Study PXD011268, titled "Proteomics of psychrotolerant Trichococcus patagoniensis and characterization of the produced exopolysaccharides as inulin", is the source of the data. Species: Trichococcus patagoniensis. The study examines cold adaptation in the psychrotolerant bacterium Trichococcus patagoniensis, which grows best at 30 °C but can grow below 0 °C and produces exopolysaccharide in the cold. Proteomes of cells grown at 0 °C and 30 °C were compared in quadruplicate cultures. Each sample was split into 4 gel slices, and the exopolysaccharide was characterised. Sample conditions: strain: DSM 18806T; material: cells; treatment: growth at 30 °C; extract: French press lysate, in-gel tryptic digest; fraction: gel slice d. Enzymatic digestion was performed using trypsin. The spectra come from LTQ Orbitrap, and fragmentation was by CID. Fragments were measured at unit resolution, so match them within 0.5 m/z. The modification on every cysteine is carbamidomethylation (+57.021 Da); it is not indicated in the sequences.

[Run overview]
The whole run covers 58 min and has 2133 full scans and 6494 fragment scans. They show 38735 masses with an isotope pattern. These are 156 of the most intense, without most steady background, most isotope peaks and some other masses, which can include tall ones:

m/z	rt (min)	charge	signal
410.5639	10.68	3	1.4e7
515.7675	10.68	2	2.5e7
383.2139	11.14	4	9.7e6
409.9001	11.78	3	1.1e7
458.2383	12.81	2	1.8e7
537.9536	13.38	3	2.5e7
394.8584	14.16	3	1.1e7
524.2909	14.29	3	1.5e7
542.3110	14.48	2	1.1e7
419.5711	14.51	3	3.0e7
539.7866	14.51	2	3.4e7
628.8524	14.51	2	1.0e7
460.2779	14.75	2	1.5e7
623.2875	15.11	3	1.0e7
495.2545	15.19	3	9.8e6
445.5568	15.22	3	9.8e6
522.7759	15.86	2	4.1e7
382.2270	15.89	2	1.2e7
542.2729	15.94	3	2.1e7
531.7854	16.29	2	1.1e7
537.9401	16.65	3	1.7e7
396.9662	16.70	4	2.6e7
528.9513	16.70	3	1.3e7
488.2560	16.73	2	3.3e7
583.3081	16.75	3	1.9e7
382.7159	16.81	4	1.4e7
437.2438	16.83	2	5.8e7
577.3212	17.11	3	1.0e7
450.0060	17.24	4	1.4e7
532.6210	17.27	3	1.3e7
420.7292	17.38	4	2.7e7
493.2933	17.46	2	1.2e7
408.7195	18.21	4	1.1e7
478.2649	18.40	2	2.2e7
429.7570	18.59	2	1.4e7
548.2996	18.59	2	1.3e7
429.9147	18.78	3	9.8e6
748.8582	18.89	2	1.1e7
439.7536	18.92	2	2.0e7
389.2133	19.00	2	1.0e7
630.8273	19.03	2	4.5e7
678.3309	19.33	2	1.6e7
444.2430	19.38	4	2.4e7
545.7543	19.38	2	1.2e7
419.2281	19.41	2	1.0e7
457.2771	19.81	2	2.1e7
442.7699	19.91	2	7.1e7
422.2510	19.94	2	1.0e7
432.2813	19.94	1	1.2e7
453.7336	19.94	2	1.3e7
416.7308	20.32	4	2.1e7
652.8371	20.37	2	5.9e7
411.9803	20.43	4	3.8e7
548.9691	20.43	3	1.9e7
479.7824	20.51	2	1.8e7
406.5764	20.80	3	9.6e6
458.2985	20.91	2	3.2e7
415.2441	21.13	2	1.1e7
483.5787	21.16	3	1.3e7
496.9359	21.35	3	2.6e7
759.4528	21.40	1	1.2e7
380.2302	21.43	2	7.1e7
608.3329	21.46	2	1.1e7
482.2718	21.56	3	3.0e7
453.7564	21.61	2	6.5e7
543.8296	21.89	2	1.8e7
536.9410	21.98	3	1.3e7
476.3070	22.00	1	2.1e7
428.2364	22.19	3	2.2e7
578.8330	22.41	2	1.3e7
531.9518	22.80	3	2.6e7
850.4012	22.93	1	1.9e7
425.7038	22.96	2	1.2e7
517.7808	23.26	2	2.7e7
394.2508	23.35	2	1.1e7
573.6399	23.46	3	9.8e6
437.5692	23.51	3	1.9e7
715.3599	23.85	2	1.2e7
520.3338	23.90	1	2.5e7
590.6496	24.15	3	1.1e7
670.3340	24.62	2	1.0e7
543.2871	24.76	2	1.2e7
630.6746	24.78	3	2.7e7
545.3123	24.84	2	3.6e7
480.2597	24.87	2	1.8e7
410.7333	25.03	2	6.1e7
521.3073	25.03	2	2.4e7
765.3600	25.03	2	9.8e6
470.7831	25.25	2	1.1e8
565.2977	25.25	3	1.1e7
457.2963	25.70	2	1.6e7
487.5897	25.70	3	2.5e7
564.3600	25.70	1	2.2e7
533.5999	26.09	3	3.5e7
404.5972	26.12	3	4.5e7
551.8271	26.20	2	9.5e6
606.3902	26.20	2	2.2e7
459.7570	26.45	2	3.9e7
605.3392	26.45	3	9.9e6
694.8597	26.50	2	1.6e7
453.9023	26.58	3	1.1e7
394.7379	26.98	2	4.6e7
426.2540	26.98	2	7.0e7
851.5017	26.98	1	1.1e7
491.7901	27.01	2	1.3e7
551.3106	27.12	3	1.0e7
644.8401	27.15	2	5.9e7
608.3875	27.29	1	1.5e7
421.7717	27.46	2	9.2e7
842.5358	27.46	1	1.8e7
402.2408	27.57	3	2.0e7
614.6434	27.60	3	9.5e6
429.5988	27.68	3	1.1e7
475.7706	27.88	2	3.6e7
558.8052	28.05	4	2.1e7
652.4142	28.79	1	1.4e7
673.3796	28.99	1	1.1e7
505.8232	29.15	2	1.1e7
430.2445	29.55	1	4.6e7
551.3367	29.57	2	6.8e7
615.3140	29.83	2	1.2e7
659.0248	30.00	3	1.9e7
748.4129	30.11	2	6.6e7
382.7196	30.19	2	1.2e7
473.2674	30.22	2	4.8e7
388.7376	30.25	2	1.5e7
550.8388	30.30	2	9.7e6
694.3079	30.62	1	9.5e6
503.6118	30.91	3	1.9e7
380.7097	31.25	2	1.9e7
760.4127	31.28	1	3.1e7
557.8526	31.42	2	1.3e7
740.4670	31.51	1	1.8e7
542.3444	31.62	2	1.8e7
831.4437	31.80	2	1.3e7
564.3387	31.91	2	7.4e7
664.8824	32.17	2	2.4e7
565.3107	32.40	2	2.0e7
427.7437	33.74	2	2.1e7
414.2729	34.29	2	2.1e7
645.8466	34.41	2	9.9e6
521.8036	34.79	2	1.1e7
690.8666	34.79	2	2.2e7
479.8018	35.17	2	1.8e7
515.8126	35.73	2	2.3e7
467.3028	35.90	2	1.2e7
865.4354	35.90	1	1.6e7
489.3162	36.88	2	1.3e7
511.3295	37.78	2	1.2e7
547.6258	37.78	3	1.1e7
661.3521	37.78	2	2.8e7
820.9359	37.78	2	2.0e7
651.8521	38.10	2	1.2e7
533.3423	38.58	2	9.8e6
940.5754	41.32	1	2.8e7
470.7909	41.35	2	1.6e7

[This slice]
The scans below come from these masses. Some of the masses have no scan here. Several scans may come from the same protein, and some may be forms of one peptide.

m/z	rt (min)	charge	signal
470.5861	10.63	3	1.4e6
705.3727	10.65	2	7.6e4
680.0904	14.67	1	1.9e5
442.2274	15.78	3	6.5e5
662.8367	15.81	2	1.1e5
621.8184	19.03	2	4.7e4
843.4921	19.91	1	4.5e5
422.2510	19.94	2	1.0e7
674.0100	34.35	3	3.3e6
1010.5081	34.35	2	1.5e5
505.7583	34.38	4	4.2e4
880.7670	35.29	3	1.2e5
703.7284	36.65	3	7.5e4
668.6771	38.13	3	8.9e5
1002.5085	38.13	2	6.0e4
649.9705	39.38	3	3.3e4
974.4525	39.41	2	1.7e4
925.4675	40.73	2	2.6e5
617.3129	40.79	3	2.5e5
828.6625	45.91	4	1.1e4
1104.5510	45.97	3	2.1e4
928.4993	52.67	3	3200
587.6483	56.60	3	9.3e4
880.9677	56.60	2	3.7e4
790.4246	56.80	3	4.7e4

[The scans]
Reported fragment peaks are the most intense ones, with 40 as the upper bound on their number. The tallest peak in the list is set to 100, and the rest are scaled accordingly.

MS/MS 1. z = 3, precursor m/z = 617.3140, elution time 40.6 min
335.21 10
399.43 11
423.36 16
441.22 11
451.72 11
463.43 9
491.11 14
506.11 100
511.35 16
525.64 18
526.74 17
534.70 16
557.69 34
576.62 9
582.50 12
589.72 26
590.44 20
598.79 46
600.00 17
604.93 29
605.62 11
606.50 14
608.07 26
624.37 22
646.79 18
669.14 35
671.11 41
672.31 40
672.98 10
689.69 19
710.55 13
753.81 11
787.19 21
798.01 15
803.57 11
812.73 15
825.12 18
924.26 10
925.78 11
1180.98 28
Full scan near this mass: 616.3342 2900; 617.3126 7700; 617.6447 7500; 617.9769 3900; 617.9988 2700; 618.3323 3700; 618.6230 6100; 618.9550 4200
Annotated peaks: y(4) 506.11; b(6) 671.11; y(5) 669.14; y(11)++ 590.44; y(12)++ 646.79; b(8) 825.12; y(6) 798.01; b(10)++ 491.11; y(15)++ 803.57; y(6)++ 399.43; b(9) 924.26; y(5)++ 335.21; b(13)++ 672.98; y(8)++ 463.43
Likeliest peptide: MLIAELPGVGAEYPM(+15.99)SR
Estimated confidence: 99%
Could also be: none close
From: Aldehyde-alcohol dehydrogenase (C8U37_1337, A0A2T5I843)

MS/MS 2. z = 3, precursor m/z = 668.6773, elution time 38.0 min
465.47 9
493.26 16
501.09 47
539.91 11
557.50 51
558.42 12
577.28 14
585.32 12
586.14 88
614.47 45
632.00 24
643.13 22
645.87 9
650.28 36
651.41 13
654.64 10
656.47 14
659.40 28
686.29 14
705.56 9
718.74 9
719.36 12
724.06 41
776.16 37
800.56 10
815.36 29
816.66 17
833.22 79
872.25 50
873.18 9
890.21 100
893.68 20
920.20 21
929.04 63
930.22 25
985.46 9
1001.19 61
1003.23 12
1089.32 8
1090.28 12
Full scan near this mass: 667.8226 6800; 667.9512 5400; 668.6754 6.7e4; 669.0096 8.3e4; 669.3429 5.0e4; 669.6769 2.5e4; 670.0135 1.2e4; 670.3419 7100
Annotated peaks: y(10) 890.21; b(11)++ 586.14; y(9) 833.22; b(19)++ 929.04; b(9) 1001.19; b(10)++ 557.50; b(9)++ 501.09; b(12)++ 614.47; y(8) 776.16; y(6) 632.00; b(13)++ 643.13; b(18)++ 893.68; b(11)-H2O++ 577.28; y(7) 719.36; y(11) 1003.23; b(16)++ 800.56; b(8)++ 465.47
Likeliest peptide: DFKPDTIIAIGGGSPMDAAK
Estimated confidence: 99%
Could also be: none close
From: Aldehyde-alcohol dehydrogenase (C8U37_1337, A0A2T5I843)

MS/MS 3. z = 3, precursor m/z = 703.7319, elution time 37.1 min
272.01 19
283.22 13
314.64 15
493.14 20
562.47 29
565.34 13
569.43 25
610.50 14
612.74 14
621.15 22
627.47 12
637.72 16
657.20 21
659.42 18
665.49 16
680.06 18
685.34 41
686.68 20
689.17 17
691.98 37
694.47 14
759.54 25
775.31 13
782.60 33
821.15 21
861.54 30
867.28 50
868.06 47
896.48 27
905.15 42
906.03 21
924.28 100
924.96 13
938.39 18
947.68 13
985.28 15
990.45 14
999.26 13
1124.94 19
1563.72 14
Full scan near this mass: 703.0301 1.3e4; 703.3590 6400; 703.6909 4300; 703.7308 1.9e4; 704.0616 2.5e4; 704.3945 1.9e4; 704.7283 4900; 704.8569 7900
Annotated peaks: y(17)++ 905.15; b(15)++ 782.60; y(16)++ 861.54; b(9) 896.48; y(7) 759.54; y(13)++ 686.68; b(12)-H2O++ 610.50; b(15) 1563.72; b(3)-H2O 283.22; y(6)-H2O 627.47
Likeliest peptide: NSVSHNVSALDLLNVKTVAK
Estimated confidence: 90%
Could also be: none close
From: Aldehyde-alcohol dehydrogenase (C8U37_1337, A0A2T5I843)

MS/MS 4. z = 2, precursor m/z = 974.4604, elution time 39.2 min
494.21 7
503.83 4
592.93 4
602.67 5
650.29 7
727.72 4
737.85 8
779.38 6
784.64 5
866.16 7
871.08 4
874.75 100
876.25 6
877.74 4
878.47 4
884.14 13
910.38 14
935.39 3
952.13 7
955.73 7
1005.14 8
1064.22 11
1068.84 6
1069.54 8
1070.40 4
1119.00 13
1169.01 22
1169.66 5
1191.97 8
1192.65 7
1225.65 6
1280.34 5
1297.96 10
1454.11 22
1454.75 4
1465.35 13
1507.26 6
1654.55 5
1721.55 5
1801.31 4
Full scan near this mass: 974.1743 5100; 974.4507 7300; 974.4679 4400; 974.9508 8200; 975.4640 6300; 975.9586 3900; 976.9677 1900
Annotated peaks: y(15)++ 874.75; y(16)++ 910.38; b(9) 884.14; y(12) 1465.35; y(9) 1064.22; y(10) 1192.65; y(6) 650.29; y(4) 494.21; y(7) 779.38; b(11) 1169.66; b(16)-H2O 1654.55; y(8) 878.47; b(14) 1454.75
Likeliest peptide: AGAPADCIQWVEGVSMEK
Estimated confidence: 99%
Could also be: none close
From: Aldehyde-alcohol dehydrogenase (C8U37_1337, A0A2T5I843)

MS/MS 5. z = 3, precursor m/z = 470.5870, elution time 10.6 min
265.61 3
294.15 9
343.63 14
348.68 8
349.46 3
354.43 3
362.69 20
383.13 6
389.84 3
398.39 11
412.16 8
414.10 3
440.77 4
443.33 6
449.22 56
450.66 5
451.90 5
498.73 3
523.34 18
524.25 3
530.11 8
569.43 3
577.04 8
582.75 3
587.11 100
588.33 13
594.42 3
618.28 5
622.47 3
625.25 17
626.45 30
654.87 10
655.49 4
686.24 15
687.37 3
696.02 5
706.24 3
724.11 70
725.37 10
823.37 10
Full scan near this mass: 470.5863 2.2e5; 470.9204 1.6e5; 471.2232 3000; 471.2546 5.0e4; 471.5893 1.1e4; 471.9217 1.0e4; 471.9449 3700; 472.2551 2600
Annotated peaks: y(5) 587.11; b(7) 724.11; y(11)++ 626.45; b(7)++ 362.69; b(6) 625.25; y(6) 686.24; y(6)++ 343.63; y(12)++ 654.87; b(8) 823.37; y(5)++ 294.15; y(10)++ 577.04; b(8)++ 412.16; y(4) 530.11; y(3) 383.13; b(12)++ 618.28; b(9)++ 440.77; b(11)++ 582.75; b(4) 414.10; y(9)++ 498.73; y(4)++ 265.61; y(6) M+1 687.37
Likeliest peptide: TGVRPNVVGM(+15.99)HAR
Estimated confidence: 99%
Could also be: none close
From: Aldehyde-alcohol dehydrogenase (C8U37_1337, A0A2T5I843)

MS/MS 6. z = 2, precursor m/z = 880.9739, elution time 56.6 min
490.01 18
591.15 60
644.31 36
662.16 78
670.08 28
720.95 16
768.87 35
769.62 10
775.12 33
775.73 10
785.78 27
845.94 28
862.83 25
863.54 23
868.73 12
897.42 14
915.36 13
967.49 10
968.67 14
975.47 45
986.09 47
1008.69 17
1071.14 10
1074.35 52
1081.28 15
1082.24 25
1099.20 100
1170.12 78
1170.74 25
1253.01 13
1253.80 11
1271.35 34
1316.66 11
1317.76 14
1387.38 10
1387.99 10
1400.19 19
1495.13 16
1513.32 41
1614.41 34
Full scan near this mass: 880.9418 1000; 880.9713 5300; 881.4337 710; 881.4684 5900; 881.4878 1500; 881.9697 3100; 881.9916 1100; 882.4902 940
Annotated peaks: b(11) 1099.20; b(12) 1170.12; y(6) 662.16; y(5) 591.15; y(10) 1074.35; b(10) 986.09; y(9) 975.47; b(15) 1513.32; b(13) 1271.35; b(16) 1614.41; y(7) 775.12; b(7)-NH3 670.08; b(11)-NH3 1082.24; b(14) 1400.19; y(4) 490.01; b(11)-H2O 1081.28; b(9) 915.36; y(12) 1316.66; y(13) 1387.38
Likeliest peptide: GNTTAELVEALATEITK
Estimated confidence: 99%
Could also be: none close
From: Aldehyde-alcohol dehydrogenase (C8U37_1337, A0A2T5I843)

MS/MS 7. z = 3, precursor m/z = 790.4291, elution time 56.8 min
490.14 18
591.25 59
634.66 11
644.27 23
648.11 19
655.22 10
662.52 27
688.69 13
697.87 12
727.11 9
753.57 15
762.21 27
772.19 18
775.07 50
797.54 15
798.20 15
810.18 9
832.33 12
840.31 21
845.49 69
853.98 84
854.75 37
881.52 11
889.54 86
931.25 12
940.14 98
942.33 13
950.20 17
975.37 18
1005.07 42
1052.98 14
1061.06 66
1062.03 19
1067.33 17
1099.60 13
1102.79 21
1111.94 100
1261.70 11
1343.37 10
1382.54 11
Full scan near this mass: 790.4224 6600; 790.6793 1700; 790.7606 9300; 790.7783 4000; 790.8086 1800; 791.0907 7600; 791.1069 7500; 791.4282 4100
Against scan 6, the neutral mass is about 608.33 Da heavier. The peaks in common include scan 6's y(4), y(5) and y(9).
Annotated peaks: b(21)++ 1111.94; b(18)++ 940.14; b(16)-H2O++ 845.49; y(5) 591.25; b(19)++ 1005.07; b(14)++ or b(7)-H2O 762.21; y(6)-H2O 644.27; b(12)++ 648.11; y(4) 490.14; y(9) 975.37; b(15)++ 798.20; b(13)-H2O++ 688.69; b(13)++ 697.87
Likeliest peptide: YLGFKGNTTAELVEALATEITK
Estimated confidence: 99%
Could also be: none close
From: Aldehyde-alcohol dehydrogenase (C8U37_1337, A0A2T5I843)

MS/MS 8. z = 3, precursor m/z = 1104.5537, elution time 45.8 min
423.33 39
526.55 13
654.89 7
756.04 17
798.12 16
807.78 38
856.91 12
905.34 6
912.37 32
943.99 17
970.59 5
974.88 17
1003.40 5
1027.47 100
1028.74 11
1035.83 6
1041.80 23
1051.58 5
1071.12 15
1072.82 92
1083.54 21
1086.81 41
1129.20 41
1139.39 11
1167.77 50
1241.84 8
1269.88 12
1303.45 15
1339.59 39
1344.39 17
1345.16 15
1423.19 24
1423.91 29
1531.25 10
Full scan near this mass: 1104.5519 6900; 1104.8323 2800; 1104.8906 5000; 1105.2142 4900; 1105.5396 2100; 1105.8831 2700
Annotated peaks: y(20)++ 1072.82; b(12) 1167.77; y(21)++ 1129.20; b(14) 1339.59; y(10) 1083.54; y(7) 756.04; y(26)++ 1344.39; b(8) 798.12; b(25)-H2O++ 1269.88; b(17)-H2O++ or b(17)-NH3++ 856.91
Likeliest peptide: VLINSPSSQAGIGDLYNNNIASLTLGCGSYGR
Estimated confidence: 90%
Could also be: none close
From: Aldehyde-alcohol dehydrogenase (C8U37_1337, A0A2T5I843)

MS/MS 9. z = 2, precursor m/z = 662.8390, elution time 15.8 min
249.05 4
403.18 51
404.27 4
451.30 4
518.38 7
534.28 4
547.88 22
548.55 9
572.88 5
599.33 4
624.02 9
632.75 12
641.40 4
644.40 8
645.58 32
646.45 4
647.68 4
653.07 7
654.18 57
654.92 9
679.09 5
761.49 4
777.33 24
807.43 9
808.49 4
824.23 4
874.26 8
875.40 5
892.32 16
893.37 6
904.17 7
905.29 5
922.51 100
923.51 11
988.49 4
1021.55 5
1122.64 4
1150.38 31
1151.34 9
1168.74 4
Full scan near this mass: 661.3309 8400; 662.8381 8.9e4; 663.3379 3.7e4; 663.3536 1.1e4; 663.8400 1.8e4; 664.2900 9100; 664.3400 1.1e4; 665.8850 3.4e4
Annotated peaks: b(7) 922.51; precursor-H2O++ 654.18; y(3) 403.18; b(9) 1150.38; y(6) 777.33; y(7) 892.32; b(7) M+1 923.51; b(4) 548.55; b(6) 807.43; b(9) M+1 1151.34; y(7)-H2O 874.26; y(4) 518.38; y(7) M+1 893.37; b(8) 1021.55; y(3) M+1 404.27; a(9) 1122.64; a(2) 249.05; b(6) M+1 808.49
Likeliest peptide: YLRDMKDVER
Estimated confidence: 99%
Could also be: none close
From: Aldehyde-alcohol dehydrogenase (C8U37_1337, A0A2T5I843)

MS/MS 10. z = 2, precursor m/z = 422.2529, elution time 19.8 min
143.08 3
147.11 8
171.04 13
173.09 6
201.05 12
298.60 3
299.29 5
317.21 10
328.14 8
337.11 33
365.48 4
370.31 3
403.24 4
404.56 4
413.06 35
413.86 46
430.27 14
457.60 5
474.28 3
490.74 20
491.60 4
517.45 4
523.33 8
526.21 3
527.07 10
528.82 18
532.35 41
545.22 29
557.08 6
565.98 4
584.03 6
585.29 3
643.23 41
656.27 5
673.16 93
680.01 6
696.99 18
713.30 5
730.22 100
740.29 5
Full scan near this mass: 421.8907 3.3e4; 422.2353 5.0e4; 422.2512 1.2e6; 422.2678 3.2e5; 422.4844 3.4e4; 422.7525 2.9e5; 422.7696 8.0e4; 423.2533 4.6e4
Annotated peaks: y(7) 730.22; y(6) 673.16; precursor-H2O++ 413.06; y(6)++ 337.11; y(5) 545.22; b(7) 696.99; y(4) 430.27; b(2) 171.04; y(3) 317.21; b(5) 527.07; y(1) 147.11; y(6)-H2O++ 328.14; b(6) 584.03; y(7)-NH3 713.30; y(6)-NH3 656.27; b(6)-H2O 565.98; a(2) 143.08
Likeliest peptide: LGQDIGIK
Estimated confidence: 99%
Could also be: none close
From: Aldehyde-alcohol dehydrogenase (C8U37_1337, A0A2T5I843)

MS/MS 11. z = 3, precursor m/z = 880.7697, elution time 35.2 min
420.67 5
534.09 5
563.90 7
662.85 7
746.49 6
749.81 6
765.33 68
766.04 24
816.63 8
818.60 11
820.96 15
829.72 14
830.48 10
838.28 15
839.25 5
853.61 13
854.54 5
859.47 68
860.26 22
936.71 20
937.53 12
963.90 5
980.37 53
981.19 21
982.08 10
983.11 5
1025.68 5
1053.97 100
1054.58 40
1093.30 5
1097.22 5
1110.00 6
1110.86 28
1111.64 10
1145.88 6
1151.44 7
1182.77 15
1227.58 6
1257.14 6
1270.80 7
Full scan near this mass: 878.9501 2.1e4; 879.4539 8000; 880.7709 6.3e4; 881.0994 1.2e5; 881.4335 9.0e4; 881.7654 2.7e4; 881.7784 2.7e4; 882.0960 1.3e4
Annotated peaks: y(19)++ 1053.97; y(14)++ 765.33; y(18)++ 980.37; y(20)++ 1110.86; y(17)++ 936.71; y(15)-H2O++ 820.96; y(15)++ 829.72; y(22)++ 1227.58
Likeliest peptide: VSYAIFSDVEPNPTTDTVNRGTEK
Estimated confidence: 90%
Could also be: none close
From: Aldehyde-alcohol dehydrogenase (C8U37_1337, A0A2T5I843)

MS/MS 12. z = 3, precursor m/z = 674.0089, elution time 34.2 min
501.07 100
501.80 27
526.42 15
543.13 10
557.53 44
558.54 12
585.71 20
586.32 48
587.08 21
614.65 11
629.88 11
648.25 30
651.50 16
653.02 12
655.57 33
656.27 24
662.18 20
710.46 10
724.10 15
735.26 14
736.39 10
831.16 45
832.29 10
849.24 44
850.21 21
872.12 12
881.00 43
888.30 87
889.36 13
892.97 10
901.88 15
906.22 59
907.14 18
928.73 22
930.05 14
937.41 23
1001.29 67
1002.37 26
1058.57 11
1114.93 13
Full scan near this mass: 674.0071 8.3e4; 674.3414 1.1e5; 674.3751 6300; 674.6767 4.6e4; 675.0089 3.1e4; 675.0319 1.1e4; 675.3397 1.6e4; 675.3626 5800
Against scan 2, the neutral mass is about 15.99 Da heavier. Shared peaks include that scan's b(9), b(10)++, b(11)++ and b(12)++. Moved by the same mass, divided by the ion's charge: that scan's b(18)++ to 901.88, b(19)++ to 937.41, y(6) to 648.25, y(9) to 849.24, y(10) to 906.22.
Annotated peaks: b(9)++ or y(11)-H2O++ 501.07; b(9) 1001.29; y(10) 906.22; b(11)++ 586.32; b(10)++ 557.53; y(9) 849.24; y(6) 648.25; b(9) M+1 1002.37; b(19)++ 937.41; y(9) M+1 850.21; y(10) M+1 907.14; b(18)++ 901.88; y(7) or b(15)++ 735.26; b(12)++ 614.65; b(18)-H2O++ 892.97
Likeliest peptide: DFKPDTIIAIGGGSPM(+15.99)DAAK
Estimated confidence: 90%
Could also be: none close
From: Aldehyde-alcohol dehydrogenase (C8U37_1337, A0A2T5I843)

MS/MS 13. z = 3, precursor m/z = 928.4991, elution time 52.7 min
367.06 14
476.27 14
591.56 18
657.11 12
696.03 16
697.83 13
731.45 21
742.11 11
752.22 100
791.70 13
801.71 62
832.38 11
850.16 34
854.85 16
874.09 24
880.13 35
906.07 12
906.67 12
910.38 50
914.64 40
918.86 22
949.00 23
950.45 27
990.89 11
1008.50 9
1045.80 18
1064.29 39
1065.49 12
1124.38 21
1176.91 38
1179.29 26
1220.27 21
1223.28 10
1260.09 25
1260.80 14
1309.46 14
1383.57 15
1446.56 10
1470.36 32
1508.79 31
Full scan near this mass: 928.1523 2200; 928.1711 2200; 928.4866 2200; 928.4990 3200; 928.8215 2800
Annotated peaks: b(14)++ 752.22; b(15)++ 801.71; y(9) 1064.29; b(21)++ 1176.91; b(16)-H2O++ 850.16; y(10) 1179.29; y(13)++ 731.45; b(11) 1220.27; b(19)++ 1045.80; y(12)++ or b(13)++ 696.03; y(23)++ or b(23)-H2O++ 1260.80; b(9) 1008.50
Likeliest peptide: YPLADYALTPDVAIVDPQFVYSVPK via the M+2 peak
Estimated confidence: 90%
Could also be: none close
From: Aldehyde-alcohol dehydrogenase (C8U37_1337, A0A2T5I843)

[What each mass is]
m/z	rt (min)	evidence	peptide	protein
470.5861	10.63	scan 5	TGVRPNVVGM(+15.99)HAR	Aldehyde-alcohol dehydrogenase (A0A2T5I843)
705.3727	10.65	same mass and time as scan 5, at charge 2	TGVRPNVVGM(+15.99)HAR	Aldehyde-alcohol dehydrogenase (A0A2T5I843)
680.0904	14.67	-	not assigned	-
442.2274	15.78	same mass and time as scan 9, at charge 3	YLRDMKDVER	Aldehyde-alcohol dehydrogenase (A0A2T5I843)
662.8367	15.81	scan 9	YLRDMKDVER	Aldehyde-alcohol dehydrogenase (A0A2T5I843)
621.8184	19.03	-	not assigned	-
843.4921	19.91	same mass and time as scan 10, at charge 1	LGQDIGIK	Aldehyde-alcohol dehydrogenase (A0A2T5I843)
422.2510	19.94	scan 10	LGQDIGIK	Aldehyde-alcohol dehydrogenase (A0A2T5I843)
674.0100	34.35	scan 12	DFKPDTIIAIGGGSPM(+15.99)DAAK	Aldehyde-alcohol dehydrogenase (A0A2T5I843)
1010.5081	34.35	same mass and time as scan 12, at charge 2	DFKPDTIIAIGGGSPM(+15.99)DAAK	Aldehyde-alcohol dehydrogenase (A0A2T5I843)
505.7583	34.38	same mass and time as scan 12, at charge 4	DFKPDTIIAIGGGSPM(+15.99)DAAK	Aldehyde-alcohol dehydrogenase (A0A2T5I843)
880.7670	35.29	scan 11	VSYAIFSDVEPNPTTDTVNRGTEK	Aldehyde-alcohol dehydrogenase (A0A2T5I843)
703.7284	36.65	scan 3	NSVSHNVSALDLLNVKTVAK	Aldehyde-alcohol dehydrogenase (A0A2T5I843)
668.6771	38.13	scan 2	DFKPDTIIAIGGGSPMDAAK	Aldehyde-alcohol dehydrogenase (A0A2T5I843)
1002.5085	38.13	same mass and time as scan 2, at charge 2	DFKPDTIIAIGGGSPMDAAK	Aldehyde-alcohol dehydrogenase (A0A2T5I843)
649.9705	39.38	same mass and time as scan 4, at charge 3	AGAPADCIQWVEGVSMEK	Aldehyde-alcohol dehydrogenase (A0A2T5I843)
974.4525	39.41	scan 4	AGAPADCIQWVEGVSMEK	Aldehyde-alcohol dehydrogenase (A0A2T5I843)
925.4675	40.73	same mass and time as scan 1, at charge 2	MLIAELPGVGAEYPM(+15.99)SR	Aldehyde-alcohol dehydrogenase (A0A2T5I843)
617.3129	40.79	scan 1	MLIAELPGVGAEYPM(+15.99)SR	Aldehyde-alcohol dehydrogenase (A0A2T5I843)
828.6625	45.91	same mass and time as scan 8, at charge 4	VLINSPSSQAGIGDLYNNNIASLTLGCGSYGR	Aldehyde-alcohol dehydrogenase (A0A2T5I843)
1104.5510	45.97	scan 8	VLINSPSSQAGIGDLYNNNIASLTLGCGSYGR	Aldehyde-alcohol dehydrogenase (A0A2T5I843)
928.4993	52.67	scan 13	YPLADYALTPDVAIVDPQFVYSVPK via the M+2 peak	Aldehyde-alcohol dehydrogenase (A0A2T5I843)
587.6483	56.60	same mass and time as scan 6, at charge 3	GNTTAELVEALATEITK	Aldehyde-alcohol dehydrogenase (A0A2T5I843)
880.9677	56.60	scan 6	GNTTAELVEALATEITK	Aldehyde-alcohol dehydrogenase (A0A2T5I843)
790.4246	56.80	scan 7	YLGFKGNTTAELVEALATEITK	Aldehyde-alcohol dehydrogenase (A0A2T5I843)

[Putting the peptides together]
- Scans 1, 2, 3, 4, 5, 6, 7, 8, 9, 10, 11, 12 and 13: 12 peptides of Aldehyde-alcohol dehydrogenase (C8U37_1337, A0A2T5I843). These scans cover residues 172-189, 304-316, 332-348, 405-456, 479-488, 517-540, 543-562, 628-652 and 786-815 of its 867 residues.